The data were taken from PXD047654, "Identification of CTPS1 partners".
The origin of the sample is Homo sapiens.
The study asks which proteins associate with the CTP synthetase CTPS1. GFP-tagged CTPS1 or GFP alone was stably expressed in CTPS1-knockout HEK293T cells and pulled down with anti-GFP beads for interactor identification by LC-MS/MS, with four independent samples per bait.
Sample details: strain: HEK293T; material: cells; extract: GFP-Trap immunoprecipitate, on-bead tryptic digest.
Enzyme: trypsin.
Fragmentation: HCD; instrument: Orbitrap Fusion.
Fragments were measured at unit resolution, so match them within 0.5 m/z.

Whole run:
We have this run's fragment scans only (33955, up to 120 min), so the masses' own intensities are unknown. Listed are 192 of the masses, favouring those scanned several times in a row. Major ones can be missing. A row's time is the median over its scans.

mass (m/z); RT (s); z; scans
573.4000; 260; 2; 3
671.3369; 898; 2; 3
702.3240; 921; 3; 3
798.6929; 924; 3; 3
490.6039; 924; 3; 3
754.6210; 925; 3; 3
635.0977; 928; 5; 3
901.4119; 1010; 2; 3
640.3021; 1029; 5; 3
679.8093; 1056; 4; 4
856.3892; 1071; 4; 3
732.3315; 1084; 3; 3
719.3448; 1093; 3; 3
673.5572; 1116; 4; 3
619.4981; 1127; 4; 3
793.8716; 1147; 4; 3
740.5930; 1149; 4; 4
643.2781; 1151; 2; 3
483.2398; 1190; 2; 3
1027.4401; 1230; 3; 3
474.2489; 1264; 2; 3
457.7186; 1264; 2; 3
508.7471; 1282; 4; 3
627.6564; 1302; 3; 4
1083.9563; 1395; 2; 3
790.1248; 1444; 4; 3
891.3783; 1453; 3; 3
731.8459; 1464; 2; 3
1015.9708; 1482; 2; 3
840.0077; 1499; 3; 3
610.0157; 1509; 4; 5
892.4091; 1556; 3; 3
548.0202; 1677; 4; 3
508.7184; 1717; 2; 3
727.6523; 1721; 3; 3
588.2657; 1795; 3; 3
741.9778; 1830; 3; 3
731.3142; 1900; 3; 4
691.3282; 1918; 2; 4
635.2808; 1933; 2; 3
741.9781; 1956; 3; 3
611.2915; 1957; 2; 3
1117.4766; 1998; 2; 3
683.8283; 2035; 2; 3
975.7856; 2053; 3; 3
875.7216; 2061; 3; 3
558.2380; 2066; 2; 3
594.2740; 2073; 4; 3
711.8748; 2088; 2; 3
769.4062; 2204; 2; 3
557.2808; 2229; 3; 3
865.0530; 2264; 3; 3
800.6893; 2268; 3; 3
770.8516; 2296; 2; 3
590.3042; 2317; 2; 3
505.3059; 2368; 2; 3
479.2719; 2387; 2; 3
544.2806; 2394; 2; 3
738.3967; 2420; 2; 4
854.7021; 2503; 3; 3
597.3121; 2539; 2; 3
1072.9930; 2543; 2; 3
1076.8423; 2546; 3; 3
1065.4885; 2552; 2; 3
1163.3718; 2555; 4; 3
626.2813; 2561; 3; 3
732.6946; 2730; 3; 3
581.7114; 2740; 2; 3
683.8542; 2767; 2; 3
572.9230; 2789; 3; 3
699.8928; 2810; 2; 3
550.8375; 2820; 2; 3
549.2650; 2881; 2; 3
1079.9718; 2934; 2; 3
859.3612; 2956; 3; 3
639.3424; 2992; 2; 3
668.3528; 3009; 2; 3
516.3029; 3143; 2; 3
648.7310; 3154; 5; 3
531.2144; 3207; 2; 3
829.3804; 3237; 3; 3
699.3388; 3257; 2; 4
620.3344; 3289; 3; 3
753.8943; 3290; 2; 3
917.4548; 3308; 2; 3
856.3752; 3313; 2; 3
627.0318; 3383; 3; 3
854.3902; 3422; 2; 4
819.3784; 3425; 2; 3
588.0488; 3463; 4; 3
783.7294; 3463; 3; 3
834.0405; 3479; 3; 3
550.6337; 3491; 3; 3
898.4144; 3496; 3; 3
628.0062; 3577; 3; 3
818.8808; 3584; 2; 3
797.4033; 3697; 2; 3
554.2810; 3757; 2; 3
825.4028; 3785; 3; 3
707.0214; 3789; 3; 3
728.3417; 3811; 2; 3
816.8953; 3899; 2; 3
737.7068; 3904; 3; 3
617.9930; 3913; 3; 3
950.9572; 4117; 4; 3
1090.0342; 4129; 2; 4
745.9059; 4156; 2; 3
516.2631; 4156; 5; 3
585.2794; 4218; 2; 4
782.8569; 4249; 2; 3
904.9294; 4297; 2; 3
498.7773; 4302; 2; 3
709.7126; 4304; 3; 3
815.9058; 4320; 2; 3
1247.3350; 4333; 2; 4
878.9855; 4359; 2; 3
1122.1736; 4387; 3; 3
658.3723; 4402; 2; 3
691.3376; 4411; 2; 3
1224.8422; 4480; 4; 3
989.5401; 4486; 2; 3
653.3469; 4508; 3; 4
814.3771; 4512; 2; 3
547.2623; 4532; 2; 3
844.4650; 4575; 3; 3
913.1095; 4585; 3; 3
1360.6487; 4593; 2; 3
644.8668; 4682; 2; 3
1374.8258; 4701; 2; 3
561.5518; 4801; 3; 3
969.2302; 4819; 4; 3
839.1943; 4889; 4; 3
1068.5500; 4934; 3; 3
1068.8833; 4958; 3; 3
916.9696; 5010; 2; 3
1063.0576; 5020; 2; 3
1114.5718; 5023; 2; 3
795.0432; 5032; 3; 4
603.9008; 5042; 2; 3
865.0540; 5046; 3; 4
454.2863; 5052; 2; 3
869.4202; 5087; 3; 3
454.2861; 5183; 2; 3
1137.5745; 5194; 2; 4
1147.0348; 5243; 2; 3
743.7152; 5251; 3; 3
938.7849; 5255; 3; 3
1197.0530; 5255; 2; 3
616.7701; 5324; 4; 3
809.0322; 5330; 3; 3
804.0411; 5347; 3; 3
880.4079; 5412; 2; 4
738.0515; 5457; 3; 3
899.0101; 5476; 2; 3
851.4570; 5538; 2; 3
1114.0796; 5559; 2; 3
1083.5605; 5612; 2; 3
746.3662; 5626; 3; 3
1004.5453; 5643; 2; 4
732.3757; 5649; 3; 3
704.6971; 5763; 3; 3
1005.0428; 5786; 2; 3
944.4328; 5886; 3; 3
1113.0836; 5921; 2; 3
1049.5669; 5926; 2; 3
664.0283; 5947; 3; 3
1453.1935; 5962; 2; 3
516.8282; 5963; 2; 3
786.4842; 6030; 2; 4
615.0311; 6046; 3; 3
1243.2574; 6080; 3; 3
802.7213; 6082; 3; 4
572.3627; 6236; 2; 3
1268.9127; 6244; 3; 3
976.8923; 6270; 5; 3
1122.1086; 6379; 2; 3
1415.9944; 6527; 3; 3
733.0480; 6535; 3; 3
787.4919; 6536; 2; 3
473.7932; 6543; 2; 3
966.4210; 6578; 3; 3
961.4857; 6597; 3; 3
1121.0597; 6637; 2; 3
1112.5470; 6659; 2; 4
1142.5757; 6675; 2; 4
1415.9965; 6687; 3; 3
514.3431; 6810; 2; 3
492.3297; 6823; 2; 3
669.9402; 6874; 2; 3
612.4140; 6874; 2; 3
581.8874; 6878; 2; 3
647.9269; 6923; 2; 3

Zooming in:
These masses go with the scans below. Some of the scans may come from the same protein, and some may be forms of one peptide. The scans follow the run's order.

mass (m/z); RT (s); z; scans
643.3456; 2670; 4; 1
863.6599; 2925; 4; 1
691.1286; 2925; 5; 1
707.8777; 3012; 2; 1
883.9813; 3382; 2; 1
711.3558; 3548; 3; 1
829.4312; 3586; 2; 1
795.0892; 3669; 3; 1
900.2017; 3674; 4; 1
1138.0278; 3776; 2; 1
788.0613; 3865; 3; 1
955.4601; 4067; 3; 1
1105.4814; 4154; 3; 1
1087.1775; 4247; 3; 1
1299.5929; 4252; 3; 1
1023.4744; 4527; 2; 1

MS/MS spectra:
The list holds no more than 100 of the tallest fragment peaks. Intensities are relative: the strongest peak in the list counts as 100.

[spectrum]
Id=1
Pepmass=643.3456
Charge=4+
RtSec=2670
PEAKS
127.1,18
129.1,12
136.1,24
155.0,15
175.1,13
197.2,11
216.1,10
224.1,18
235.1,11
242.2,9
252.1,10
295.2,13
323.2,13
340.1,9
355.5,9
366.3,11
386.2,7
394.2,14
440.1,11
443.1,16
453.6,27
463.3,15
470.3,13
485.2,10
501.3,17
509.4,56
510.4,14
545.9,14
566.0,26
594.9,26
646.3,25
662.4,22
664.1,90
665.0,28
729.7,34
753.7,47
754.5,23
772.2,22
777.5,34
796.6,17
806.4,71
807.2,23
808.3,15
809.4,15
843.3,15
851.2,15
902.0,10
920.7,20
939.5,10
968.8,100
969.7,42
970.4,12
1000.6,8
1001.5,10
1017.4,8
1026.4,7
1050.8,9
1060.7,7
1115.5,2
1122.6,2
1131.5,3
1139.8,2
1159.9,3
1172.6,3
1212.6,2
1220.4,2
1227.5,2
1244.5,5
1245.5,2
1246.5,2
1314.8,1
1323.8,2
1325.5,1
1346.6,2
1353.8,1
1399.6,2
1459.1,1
Peak identities:
ion	m/z
y1	175.1
y9	1017.4
y9^2	509.4
y10^2	566.0
y12^2	664.1
y14^2	772.2
y16^2	843.3
y17^3	594.9
y19^2	968.8
y19^3	646.3
y22^3	729.7
y23^3	753.7
y25^3	806.4
b2	155.0
b3	242.2
b14	1115.5
b15	1244.5
b18^2	777.5
y9-NH3	1000.6
y11-NH3	1212.6
b3-H2O	224.1
b4-H2O	295.2
b5-H2O	366.3
b12-H2O	939.5
b16-H2O	1323.8
b16-H2O^2	662.4
a2	127.1
a7 or b12-H2O^2	470.3
b15 13C	1245.5
Best match: GPSAAGGHPGPAASEPVLPPLPGPQRR
Conf.: secure
Protein: PIDD1 alternative open reading frame protein (PIDD1, C0HMD6)

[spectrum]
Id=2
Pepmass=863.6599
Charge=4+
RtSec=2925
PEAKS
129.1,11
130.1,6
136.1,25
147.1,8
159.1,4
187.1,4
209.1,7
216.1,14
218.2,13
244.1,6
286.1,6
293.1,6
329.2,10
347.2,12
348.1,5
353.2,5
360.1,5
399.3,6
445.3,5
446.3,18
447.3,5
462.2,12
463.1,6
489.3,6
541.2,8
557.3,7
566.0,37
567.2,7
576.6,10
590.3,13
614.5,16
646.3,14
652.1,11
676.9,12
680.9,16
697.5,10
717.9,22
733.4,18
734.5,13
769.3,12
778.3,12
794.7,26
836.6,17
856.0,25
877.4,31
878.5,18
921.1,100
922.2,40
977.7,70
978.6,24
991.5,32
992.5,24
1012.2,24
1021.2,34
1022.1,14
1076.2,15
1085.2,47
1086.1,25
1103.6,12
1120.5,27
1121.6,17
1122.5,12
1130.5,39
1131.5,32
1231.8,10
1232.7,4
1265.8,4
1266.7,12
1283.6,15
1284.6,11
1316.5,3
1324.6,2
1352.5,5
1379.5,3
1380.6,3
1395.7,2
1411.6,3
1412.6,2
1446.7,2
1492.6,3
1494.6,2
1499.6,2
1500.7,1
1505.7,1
Peak identities:
ion	m/z
y1	147.1
y2	218.2
y3	347.2
y4	446.3
y7	733.4
y9	877.4
y10	991.5
y11	1120.5
y12	1283.6
y13	1411.6
b2	244.1
b4	462.2
b16^2	921.1
b16^3	614.5
b17^2	977.7
b17^3	652.1
b19^2	1085.2
b20^3	778.3
b23^2	1316.5
y1-H2O	129.1
y3-H2O	329.2
b4-NH3	445.3
b5-H2O	541.2
b18-H2O^2	1012.2
b19-H2O^2	1076.2
a2	216.1
y6 or b6	646.3
b18^2 or y28^3	1021.2
imm(Y)	136.1
y4 13C	447.3
y9 13C	878.5
y10 13C	992.5
y11 13C	1121.6
y12 13C	1284.6
y13 13C	1412.6
Best match: KDFAPSEKHEQADEDLLSQYENGSSTVVEAK
Conf.: secure
Protein: DNA topoisomerase 2-binding protein 1 (TOPBP1, Q92547)

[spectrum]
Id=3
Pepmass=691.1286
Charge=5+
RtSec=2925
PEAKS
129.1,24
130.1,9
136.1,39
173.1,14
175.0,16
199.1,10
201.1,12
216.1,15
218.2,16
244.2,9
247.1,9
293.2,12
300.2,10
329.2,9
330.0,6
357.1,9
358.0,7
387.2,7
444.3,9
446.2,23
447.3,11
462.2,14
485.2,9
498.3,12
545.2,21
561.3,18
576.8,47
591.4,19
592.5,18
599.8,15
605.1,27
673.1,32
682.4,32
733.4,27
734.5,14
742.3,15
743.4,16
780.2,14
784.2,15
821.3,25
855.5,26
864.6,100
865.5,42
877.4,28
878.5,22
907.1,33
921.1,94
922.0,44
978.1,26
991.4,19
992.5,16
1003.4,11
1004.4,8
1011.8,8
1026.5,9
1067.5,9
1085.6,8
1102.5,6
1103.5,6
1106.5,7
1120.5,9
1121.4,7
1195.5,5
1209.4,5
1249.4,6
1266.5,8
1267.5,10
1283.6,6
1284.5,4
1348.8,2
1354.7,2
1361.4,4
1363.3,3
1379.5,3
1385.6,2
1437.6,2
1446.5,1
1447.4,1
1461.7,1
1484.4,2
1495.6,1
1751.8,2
Same neutral mass as scan 2, at another charge and at about the same time. Shared peaks include that scan's b16^2, y2, y4, y7, y9, y10, y11 and y12.
Peak identities:
ion	m/z
y2	218.2
y4	446.2
y5	545.2
y7	733.4
y9	877.4
y10	991.4
y11	1120.5
y12	1283.6
b2	244.2
b4	462.2
b13^2	742.3
b15^2	864.6
b15^3	576.8
b16^2	921.1
b21^3	821.3
b24^3	907.1
y1-H2O	129.1
y2-NH3	201.1
y3-H2O	329.2
b4-H2O	444.3
b15-H2O^2	855.5
a2	216.1
imm(Y)	136.1
y7 13C	734.5
y11 13C	1121.4
y12 13C	1284.5
Best match: KDFAPSEKHEQADEDLLSQYENGSSTVVEAK
Conf.: secure
Protein: DNA topoisomerase 2-binding protein 1 (TOPBP1, Q92547)

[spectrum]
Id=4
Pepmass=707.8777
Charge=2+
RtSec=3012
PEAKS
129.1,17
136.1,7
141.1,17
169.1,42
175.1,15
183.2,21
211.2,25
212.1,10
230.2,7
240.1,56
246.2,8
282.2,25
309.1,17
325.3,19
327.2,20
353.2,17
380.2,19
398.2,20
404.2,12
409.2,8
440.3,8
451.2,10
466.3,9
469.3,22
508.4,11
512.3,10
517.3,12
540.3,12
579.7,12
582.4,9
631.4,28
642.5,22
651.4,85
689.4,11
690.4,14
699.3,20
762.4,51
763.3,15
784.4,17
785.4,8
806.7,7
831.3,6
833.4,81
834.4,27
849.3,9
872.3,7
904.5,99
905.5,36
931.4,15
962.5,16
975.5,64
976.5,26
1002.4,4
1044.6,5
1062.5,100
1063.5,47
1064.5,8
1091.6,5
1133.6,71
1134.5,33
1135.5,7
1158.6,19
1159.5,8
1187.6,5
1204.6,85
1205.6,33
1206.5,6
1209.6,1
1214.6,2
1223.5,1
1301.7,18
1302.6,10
Peak identities:
ion	m/z
y1	175.1
y2	246.2
y4	404.2
y5	517.3
y6	631.4
y7	762.4
y8	833.4
y9	904.5
y10	975.5
y11	1062.5
y12	1133.6
y13	1204.6
y14	1301.7
y14^2	651.4
b2	211.2
b3	282.2
b4	353.2
b5	440.3
b7	582.4
b9	784.4
y11-H2O	1044.6
y13-NH3	1187.6
y14-H2O^2	642.5
b14-NH3	1223.5
a2	183.2
a4	325.3
y7 13C	763.3
b9 13C	785.4
y8 13C	834.4
y9 13C	905.5
y10 13C	976.5
y11 13C	1063.5
y12 13C	1134.5
y13 13C	1205.6
y14 13C	1302.6
Best match: IPAASAAAMNLASAR
Conf.: secure
Protein: Serine/arginine repetitive matrix protein 2 (SRRM2, Q9UQ35)

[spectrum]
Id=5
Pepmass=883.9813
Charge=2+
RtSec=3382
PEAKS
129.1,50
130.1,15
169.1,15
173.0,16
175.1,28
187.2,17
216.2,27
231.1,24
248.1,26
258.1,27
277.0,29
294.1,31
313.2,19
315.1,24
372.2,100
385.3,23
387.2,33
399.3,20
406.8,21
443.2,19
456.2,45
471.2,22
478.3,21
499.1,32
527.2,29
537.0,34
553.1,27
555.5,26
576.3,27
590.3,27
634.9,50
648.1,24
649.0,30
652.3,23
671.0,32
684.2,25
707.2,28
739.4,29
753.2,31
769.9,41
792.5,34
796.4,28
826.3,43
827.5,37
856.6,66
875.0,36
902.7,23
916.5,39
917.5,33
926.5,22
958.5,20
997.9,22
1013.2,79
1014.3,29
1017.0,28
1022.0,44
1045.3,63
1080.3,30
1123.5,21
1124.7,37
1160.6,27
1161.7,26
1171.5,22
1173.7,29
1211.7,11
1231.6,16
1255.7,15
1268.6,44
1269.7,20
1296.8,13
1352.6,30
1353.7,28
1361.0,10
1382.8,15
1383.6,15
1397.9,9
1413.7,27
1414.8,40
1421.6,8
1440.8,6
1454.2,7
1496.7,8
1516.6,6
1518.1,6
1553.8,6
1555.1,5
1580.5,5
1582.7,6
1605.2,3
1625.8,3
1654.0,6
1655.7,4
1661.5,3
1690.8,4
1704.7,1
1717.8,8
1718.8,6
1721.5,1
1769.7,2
Peak identities:
ion	m/z
y1	175.1
y7	856.6
y10	1171.5
y11	1268.6
y11^2	634.9
y13^2	769.9
b4	499.1
b8^2	456.2
b10-H2O	1123.5
a4	471.2
y3 or b3	385.3
y12 or b12	1382.8
p-H2O^2	875.0
y11 13C	1269.7
Best match: VERNPPAFTELQLPR
Conf.: probable
Protein: 2',5'-phosphodiesterase 12 (PDE12, Q6L8Q7)

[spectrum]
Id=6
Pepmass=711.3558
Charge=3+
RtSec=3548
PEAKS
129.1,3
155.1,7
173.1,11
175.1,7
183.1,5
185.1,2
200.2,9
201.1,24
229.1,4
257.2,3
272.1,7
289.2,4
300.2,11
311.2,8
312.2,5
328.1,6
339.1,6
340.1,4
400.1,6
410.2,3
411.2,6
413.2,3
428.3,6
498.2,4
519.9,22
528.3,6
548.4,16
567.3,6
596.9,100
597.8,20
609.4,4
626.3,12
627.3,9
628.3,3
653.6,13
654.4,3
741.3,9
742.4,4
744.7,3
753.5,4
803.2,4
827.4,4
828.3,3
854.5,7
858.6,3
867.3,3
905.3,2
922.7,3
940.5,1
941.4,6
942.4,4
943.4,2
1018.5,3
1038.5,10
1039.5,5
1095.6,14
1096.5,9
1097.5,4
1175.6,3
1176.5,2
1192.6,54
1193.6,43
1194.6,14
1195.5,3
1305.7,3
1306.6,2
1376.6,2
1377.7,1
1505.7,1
Peak identities:
ion	m/z
y1	175.1
y3	498.2
y4	626.3
y5	741.3
y6	854.5
y7	941.4
y8	1038.5
y8^2	519.9
y9	1095.6
y9^2	548.4
y10	1192.6
y10^2	596.9
y11	1305.7
y11^2	653.6
y12	1376.6
y13	1505.7
y13^2	753.5
y14^2	803.2
b2	201.1
b3	272.1
b4	400.1
b5	528.3
b8	827.4
b9	940.5
y10-NH3	1175.6
b2-H2O	183.1
a2	173.1
y5 13C	742.4
y7 13C	942.4
y8 13C	1039.5
y9 13C	1096.5
y10-NH3 13C	1176.5
y10 13C	1193.6
y11 13C	1306.6
y12 13C	1377.7
Best match: AEAQQVEALPGPSLDQWHR
Conf.: secure
Protein: ADP-ribosylation factor-like protein 6-interacting protein 4 (ARL6IP4, Q66PJ3)

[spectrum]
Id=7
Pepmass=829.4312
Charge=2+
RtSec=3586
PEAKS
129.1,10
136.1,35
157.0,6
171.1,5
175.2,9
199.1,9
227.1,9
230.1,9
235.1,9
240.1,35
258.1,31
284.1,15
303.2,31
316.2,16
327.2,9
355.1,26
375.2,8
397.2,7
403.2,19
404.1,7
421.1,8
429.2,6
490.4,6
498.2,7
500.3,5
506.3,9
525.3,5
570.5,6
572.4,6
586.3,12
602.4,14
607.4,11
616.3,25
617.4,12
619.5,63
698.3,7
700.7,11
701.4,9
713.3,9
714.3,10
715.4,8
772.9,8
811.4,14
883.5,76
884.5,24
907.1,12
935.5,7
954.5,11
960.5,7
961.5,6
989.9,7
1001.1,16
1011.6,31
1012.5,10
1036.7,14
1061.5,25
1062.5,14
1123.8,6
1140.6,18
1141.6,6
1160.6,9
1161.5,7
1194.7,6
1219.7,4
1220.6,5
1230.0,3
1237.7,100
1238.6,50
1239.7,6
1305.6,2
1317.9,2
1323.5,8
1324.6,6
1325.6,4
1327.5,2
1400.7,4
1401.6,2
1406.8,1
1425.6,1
Peak identities:
ion	m/z
y1	175.2
y2	303.2
y5	602.4
y8	883.5
y9	954.5
y10	1011.6
y10^2	506.3
y11	1140.6
y12	1237.7
y12^2	619.5
y13	1400.7
y15^2	772.9
b2	171.1
b3	258.1
b4	421.1
y1-H2O	157.0
y12-H2O	1219.7
y12-NH3	1220.6
b3-H2O	240.1
b4-H2O	403.2
b5-H2O	500.3
a3	230.1
imm(Y)	136.1
y8 13C	884.5
y10 13C	1012.5
y12 13C	1238.6
y13 13C	1401.6
Best match: (+42.01)-AGSYPEGAPAILADKR
Conf.: secure
Protein: tRNA N(3)-cytidine methyltransferase METTL2B (METTL2B, Q6P1Q9)

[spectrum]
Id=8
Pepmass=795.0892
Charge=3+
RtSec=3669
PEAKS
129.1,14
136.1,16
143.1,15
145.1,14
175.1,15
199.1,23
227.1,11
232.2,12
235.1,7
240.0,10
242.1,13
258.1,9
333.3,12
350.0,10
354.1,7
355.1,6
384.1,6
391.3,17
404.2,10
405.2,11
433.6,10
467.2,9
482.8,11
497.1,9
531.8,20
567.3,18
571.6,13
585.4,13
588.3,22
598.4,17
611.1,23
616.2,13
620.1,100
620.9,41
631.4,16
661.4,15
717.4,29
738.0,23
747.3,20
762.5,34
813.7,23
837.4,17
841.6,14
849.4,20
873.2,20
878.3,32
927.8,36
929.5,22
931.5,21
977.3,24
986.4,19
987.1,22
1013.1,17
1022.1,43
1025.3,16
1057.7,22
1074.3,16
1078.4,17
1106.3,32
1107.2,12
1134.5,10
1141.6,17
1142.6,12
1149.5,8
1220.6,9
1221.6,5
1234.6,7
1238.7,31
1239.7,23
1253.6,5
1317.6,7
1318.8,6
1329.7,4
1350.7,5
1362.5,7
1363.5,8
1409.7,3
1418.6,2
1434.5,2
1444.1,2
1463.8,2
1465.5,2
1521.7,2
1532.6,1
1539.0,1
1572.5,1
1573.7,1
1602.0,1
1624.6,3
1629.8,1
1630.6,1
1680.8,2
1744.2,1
Against scan 4, this peptide measures about 968.50 Da heavier. Shared peaks include scan 4's y1, y4 and y6.
Peak identities:
ion	m/z
y1	175.1
y3	333.3
y4	404.2
y6	631.4
y8	849.4
y11	1078.4
y12	1149.5
y13	1220.6
y13^2	611.1
y14	1317.6
y17^2	837.4
y18^2	873.2
y19^2	929.5
y19^3	620.1
y20^2	986.4
y21^2	1022.1
y22^2	1057.7
y23^2	1106.3
y23^3	738.0
y24^2	1141.6
b13	1234.6
b16	1463.8
y21-H2O^2	1013.1
a2	145.1
a3	242.1
a5	384.1
y13 13C	1221.6
y14 13C	1318.8
Best match: TAPAANLASRIPAASAAAM(+15.99)NLASAR
Conf.: secure
Protein: Serine/arginine repetitive matrix protein 2 (SRRM2, Q9UQ35)

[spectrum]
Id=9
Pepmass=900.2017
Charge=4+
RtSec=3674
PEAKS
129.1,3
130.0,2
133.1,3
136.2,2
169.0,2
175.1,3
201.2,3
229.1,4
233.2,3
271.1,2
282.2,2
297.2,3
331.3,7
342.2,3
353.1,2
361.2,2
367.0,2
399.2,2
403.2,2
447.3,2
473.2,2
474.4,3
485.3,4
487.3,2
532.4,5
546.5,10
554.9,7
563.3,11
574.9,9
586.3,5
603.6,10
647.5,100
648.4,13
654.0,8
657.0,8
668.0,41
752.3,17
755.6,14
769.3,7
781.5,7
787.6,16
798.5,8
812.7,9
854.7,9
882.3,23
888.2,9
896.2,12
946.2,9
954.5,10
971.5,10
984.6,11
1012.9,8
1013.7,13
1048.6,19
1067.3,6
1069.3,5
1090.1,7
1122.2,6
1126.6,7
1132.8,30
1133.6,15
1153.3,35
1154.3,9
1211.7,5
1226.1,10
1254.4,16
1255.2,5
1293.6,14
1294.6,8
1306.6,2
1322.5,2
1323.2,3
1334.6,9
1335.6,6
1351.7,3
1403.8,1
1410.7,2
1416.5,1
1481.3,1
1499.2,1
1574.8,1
Peak identities:
ion	m/z
y1	175.1
y3	331.3
y10^2	563.3
y12	1293.6
y12^2	647.5
y16^2	854.7
y18^2	984.6
y19^2	1012.9
y20^2	1048.6
y22^2	1132.8
y22^3	755.6
y25^2	1254.4
y26^2	1322.5
y26^3	882.3
y30^3	1067.3
b3	399.2
b7	954.5
b8^2	546.5
b9^2	574.9
b10^2	603.6
b11	1334.6
b11^2	668.0
b13^2	752.3
b14^2	787.6
b17^2	946.2
b21^2	1153.3
a1	129.1
imm(Y)	136.2
y12 13C	1294.6
b11 13C	1335.6
Best match: RLEWLQQHGGEPAAGPYLSVDPAPPAEERDVGR
Conf.: secure
Protein: Deoxyhypusine hydroxylase (DOHH, Q9BU89)

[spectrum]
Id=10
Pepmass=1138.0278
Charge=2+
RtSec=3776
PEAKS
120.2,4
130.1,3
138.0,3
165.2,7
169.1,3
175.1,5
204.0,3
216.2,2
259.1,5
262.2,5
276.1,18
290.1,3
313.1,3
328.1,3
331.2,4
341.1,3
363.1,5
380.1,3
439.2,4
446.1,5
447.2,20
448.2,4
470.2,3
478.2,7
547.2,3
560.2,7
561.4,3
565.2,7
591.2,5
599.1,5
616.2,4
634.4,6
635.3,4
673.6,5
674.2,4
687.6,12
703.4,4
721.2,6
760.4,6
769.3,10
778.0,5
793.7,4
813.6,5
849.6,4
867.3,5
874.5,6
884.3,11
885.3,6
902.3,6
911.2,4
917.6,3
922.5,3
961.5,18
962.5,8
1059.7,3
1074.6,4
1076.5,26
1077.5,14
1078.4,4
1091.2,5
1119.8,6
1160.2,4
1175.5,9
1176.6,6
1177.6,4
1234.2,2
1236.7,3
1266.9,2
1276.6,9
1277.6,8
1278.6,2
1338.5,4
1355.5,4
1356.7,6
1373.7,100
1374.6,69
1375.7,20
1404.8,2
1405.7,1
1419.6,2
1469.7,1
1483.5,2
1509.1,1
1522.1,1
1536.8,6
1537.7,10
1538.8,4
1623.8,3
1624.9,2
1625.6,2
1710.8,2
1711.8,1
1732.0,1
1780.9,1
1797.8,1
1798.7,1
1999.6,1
Peak identities:
ion	m/z
y1	175.1
y2	262.2
y4	447.2
y5	560.2
y7	760.4
y8	874.5
y9	961.5
y10	1076.5
y11	1175.5
y12	1276.6
y13	1373.7
y13^2	687.6
y14	1536.8
y14^2	769.3
y15	1623.8
y16	1710.8
y17	1797.8
b2	276.1
b3	363.1
b4	478.2
b5	565.2
b8	902.3
y13-NH3	1356.7
b2-NH3	259.1
b5-H2O	547.2
b7-H2O	721.2
b8-H2O	884.3
y4 13C	448.2
y5 13C	561.4
y9 13C	962.5
y10 13C	1077.5
y11 13C	1176.6
y12 13C	1277.6
y13 13C	1374.6
y15 13C	1624.9
y16 13C	1711.8
y17 13C	1798.7
Best match: FQSDSSSYPTVDSNSLLGQSR
Conf.: secure
Protein: Serine/arginine repetitive matrix protein 2 (SRRM2, Q9UQ35)

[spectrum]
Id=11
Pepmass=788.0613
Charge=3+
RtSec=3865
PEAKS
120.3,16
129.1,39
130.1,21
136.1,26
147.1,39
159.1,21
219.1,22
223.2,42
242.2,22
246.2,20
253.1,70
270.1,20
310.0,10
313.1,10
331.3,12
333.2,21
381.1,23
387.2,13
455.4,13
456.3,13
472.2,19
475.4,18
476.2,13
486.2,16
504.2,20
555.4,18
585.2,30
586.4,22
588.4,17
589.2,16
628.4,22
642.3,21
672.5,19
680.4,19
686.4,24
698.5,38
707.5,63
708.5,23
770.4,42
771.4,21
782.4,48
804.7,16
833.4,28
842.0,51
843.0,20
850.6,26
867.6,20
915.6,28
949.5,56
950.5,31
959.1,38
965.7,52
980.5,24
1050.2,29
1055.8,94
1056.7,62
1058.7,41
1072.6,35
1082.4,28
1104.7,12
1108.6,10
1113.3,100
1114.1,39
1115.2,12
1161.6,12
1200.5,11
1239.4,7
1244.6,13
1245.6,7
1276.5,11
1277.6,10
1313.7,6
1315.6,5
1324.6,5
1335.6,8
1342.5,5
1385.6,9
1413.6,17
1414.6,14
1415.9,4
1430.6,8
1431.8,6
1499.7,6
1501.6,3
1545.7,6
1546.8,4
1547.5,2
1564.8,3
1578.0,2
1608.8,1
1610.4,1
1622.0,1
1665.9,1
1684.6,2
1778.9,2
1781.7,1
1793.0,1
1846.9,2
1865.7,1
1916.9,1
Peak identities:
ion	m/z
y1	147.1
y2	246.2
y3	333.2
y6	680.4
y9	949.5
y9^2	475.4
y15	1608.8
y20^2	1055.8
y21^2	1113.3
b2	253.1
b3	310.0
b4	381.1
b11^2	628.4
b12	1342.5
b13	1413.6
b13^2	707.5
b13^3	472.2
b16^2	842.0
b17^2	915.6
b18	1916.9
b18^2	959.1
y1-H2O	129.1
b12-H2O	1324.6
b20-H2O^2	1050.2
b21^2 or b10-H2O	1108.6
p-H2O^3	782.4
imm(F)	120.3
y9 13C	950.5
b13 13C	1414.6
Best match: HDGAFLIRESESAPGDFSLSVK
Conf.: secure
Protein: Growth factor receptor-bound protein 2 (GRB2, P62993)

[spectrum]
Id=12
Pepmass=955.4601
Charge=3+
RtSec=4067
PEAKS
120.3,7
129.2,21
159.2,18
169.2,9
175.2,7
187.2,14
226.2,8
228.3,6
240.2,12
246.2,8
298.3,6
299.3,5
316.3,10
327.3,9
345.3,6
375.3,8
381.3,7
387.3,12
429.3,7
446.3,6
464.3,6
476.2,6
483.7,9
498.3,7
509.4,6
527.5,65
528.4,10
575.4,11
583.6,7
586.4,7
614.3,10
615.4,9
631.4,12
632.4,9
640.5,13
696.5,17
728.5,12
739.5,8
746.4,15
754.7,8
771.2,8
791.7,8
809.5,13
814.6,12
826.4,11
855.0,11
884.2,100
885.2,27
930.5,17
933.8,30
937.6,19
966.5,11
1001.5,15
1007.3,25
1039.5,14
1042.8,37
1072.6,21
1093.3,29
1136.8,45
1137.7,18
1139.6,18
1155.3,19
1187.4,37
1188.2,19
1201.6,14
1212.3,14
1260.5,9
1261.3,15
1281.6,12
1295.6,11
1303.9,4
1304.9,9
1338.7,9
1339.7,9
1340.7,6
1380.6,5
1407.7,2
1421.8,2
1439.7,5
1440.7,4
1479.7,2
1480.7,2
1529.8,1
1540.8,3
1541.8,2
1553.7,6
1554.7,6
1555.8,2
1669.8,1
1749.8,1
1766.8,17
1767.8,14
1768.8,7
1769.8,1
Peak identities:
ion	m/z
y1	175.2
y3	387.3
y5	631.4
y5^2	316.3
y6	746.4
y8	930.5
y9	1001.5
y10	1072.6
y11	1201.6
y12	1338.7
y13	1439.7
y14	1540.8
y14^2	771.2
y15	1669.8
y16	1766.8
y16^2	884.2
y17^2	933.8
y18^2	1007.3
y19^2	1042.8
y20^2	1093.3
y21^2	1136.8
y22^2	1187.4
y23^2	1260.5
y25^2	1339.7
b2	187.2
b4	345.3
y5-NH3	614.3
y15-H2O^2	826.4
b2-H2O	169.2
b3-H2O	240.2
b4-H2O	327.3
b6-H2O	575.4
b14-H2O	1407.7
a2	159.2
a5	464.3
y13 13C	1440.7
y14 13C	1541.8
y16 13C	1767.8
Best match: VSASFTSTAM(+15.99)VPETTHEAAAIDEDVLR
Conf.: secure
Protein: RING-type E3 ubiquitin-protein ligase PPIL2 (PPIL2, Q13356)

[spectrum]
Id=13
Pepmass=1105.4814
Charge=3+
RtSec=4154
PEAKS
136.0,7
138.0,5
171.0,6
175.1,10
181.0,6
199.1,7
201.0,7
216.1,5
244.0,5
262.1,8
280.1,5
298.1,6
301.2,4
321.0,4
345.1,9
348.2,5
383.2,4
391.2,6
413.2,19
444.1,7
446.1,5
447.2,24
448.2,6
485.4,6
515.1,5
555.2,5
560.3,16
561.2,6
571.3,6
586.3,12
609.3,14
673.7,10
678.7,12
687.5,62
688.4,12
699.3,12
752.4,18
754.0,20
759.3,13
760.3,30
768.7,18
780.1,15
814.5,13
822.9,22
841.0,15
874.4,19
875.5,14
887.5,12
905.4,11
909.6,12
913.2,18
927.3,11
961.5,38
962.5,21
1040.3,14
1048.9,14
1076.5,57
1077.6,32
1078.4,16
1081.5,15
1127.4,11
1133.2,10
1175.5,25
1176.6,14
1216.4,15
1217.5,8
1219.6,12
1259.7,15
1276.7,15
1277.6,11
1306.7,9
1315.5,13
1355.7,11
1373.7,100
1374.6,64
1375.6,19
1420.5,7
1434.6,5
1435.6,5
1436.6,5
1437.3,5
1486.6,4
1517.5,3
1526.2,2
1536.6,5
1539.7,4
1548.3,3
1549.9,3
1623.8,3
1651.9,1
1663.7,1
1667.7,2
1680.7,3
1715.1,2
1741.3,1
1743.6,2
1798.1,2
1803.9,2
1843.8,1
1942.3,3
Compared with scan 10, this peptide measures about 1039.38 Da heavier. Recurring here: scan 10's y8, y9, y10, y11, y12, y13, y13^2 and y15. Shifted by that mass: scan 10's b2 to 1315.5 (b11 here), b4 to 1517.5 (b13 here).
Peak identities:
ion	m/z
y1	175.1
y2	262.1
y4	447.2
y5	560.3
y7	760.3
y8	874.4
y9	961.5
y10	1076.5
y11	1175.5
y12	1276.7
y13	1373.7
y13^2	687.5
y15	1623.8
y22^2	1216.4
y23^2	1259.7
b9	1040.3
b11	1315.5
b13	1517.5
b13^2	759.3
b26^2	1434.6
y2-H2O	244.0
y13-H2O	1355.7
b4-H3PO4	345.1
b6-H3PO4	571.3
b7-H3PO4	699.3
b7-NH3	780.1
b11-H3PO4^2	609.3
b14-H3PO4^2	754.0
b16-H3PO4	1680.7
b16-H3PO4^2	841.0
b17-H3PO4	1843.8
imm(Y)	136.0
y4 13C	448.2
y5 13C	561.2
y9 13C	962.5
y10 13C	1077.6
y11 13C	1176.6
y12 13C	1277.6
y13 13C	1374.6
Best match: SGMS(+79.97)PEQSRFQSDSSSYPTVDSNSLLGQSR
Conf.: probable
Alternative assignments: S(+79.97)GMSPEQSRFQSDSSSYPTVDSNSLLGQSR - outside chance
Too few site-determining ions to place the modification firmly.
Protein: Serine/arginine repetitive matrix protein 2 (SRRM2, Q9UQ35)

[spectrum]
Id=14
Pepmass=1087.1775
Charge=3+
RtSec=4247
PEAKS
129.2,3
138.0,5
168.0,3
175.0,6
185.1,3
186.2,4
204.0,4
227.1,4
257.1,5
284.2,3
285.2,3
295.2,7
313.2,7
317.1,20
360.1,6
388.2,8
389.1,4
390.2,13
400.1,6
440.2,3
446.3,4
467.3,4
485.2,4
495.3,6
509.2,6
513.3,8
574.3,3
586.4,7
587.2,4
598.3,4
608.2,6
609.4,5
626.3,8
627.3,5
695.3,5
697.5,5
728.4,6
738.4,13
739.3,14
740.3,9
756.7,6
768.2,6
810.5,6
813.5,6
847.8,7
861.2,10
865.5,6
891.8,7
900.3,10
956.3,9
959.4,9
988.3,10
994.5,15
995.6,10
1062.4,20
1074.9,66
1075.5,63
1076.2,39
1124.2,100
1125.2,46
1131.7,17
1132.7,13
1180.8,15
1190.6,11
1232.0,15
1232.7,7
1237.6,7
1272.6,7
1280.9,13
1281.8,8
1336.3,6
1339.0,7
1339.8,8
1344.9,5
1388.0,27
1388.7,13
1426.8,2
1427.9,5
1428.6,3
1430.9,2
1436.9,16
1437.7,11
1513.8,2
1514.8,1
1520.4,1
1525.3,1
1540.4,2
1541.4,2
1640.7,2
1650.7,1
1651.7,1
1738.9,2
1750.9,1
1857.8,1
Peak identities:
ion	m/z
y1	175.0
y3	390.2
y6	739.3
y9	994.5
y11	1190.6
y15	1738.9
y19^2	1075.5
y20^2	1124.2
y21^2	1180.8
y23^2	1280.9
y26^2	1436.9
b3	317.1
b4	388.2
b5	485.2
b9	900.3
y5-H2O	574.3
y15-H2O^2	861.2
y21-H3PO4^2	1131.7
y23-H3PO4^2	1232.0
b5-H2O	467.3
b27-H2O^2	1426.8
y26-H3PO4^2 or y25^2	1388.0
y9 13C	995.6
Best match: MGQAPSQSLLPPAQDQPRS(+79.97)PVPSAFSDQSR
Conf.: secure
Protein: Serine/arginine repetitive matrix protein 2 (SRRM2, Q9UQ35)

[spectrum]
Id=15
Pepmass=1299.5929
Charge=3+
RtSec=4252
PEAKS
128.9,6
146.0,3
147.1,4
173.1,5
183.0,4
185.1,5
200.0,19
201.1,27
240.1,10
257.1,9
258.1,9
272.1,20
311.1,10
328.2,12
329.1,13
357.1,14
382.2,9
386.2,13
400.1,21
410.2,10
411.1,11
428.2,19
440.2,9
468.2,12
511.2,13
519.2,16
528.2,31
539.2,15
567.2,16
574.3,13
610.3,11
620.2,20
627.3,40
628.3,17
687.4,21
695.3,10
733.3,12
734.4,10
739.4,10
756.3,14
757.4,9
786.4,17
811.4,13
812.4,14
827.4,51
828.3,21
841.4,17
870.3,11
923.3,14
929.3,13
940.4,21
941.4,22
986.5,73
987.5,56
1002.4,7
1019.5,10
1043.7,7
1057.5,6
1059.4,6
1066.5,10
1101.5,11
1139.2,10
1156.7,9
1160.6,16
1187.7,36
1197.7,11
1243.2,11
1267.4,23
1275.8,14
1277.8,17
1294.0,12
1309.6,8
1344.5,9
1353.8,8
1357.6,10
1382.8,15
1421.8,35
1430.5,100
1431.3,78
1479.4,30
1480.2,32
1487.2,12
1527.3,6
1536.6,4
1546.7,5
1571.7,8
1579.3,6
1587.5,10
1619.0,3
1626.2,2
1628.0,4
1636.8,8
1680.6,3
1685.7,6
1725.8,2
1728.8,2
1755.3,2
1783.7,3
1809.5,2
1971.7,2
Relative to scan 6, the neutral mass is about 1764.71 Da heavier. The peaks in common include scan 6's b2, b3, b4, b5, b8 and b9. Shifted by that mass, divided by the ion's charge: that scan's y9^2 to 1430.5 (y25^2 here), y10^2 to 1479.4 (y26^2 here).
Peak identities:
ion	m/z
y1	147.1
y4	519.2
y5	620.2
y6	733.3
y9	986.5
y10	1101.5
y16	1783.7
y23^2	1353.8
y25^2	1430.5
y26^2	1479.4
y28^2	1571.7
b2	201.1
b3	272.1
b4	400.1
b5	528.2
b6	627.3
b7	756.3
b8	827.4
b9	940.4
b19^2	1057.5
y2-H2O	257.1
y2-NH3	258.1
y3-H2O	386.2
y16-H3PO4	1685.7
y23-H2O^2	1344.5
y25-H2O^2	1421.8
b2-H2O	183.0
b4-H2O	382.2
b5-NH3	511.2
b6-NH3	610.3
b7-NH3	739.4
b10-H2O	1019.5
b31-H2O^2	1680.6
a2	173.1
a11	1066.5
b6 13C	628.3
b8 13C	828.3
y9 13C	987.5
Best match: AEAQQVEALPGPSLDQWHRS(+79.97)AGEEEDGPVLTDEQK
Conf.: favoured
Protein: ADP-ribosylation factor-like protein 6-interacting protein 4 (ARL6IP4, Q66PJ3), if the peptide is right

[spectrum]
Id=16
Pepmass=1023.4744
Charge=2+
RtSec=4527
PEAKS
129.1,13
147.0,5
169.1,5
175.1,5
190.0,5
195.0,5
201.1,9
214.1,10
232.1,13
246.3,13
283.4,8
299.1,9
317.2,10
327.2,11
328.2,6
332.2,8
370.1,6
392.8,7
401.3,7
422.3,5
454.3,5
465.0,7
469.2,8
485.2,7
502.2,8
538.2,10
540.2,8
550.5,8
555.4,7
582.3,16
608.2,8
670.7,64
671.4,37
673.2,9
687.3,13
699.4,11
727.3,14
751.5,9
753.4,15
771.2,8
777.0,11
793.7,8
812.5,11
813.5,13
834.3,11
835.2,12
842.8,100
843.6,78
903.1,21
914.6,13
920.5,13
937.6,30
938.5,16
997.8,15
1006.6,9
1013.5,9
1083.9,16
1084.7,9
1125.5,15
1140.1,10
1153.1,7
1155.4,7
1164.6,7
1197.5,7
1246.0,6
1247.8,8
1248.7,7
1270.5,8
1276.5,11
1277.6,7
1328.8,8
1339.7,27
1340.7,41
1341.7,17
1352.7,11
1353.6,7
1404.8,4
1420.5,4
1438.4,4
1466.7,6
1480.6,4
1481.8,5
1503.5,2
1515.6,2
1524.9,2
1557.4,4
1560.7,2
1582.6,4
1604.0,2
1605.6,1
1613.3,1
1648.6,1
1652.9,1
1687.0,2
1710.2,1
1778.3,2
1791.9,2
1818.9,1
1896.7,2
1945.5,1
Peak identities: none made
Best match: unidentified

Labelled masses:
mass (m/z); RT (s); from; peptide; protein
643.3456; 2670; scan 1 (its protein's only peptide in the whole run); GPSAAGGHPGPAASEPVLPPLPGPQRR; PIDD1 (rests on one peptide)
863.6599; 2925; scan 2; KDFAPSEKHEQADEDLLSQYENGSSTVVEAK; TOPBP1
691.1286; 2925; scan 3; KDFAPSEKHEQADEDLLSQYENGSSTVVEAK; TOPBP1
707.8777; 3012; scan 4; IPAASAAAMNLASAR; SRRM2
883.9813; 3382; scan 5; VERNPPAFTELQLPR; PDE12
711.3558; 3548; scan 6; AEAQQVEALPGPSLDQWHR; ARL6IP4
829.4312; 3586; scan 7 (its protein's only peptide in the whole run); (+42.01)-AGSYPEGAPAILADKR; METTL2B (rests on one peptide)
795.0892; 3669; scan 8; TAPAANLASRIPAASAAAM(+15.99)NLASAR; SRRM2
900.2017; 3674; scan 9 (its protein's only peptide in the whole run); RLEWLQQHGGEPAAGPYLSVDPAPPAEERDVGR; DOHH (rests on one peptide)
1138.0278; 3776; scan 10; FQSDSSSYPTVDSNSLLGQSR; SRRM2
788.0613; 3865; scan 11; HDGAFLIRESESAPGDFSLSVK; GRB2
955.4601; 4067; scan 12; VSASFTSTAM(+15.99)VPETTHEAAAIDEDVLR; PPIL2
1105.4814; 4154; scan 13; SGMS(+79.97)PEQSRFQSDSSSYPTVDSNSLLGQSR (site uncertain); SRRM2
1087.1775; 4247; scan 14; MGQAPSQSLLPPAQDQPRS(+79.97)PVPSAFSDQSR; SRRM2
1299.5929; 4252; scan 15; AEAQQVEALPGPSLDQWHRS(+79.97)AGEEEDGPVLTDEQK (uncertain); ARL6IP4, if the peptide is right
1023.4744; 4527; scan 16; unassigned; -

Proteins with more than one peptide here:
- Scans 4, 8, 10, 13 and 14: 5 peptides of Serine/arginine repetitive matrix protein 2 (SRRM2, Q9UQ35). These scans cover residues 1129-1158, 2222-2246 and 2431-2460 of its 2752 residues.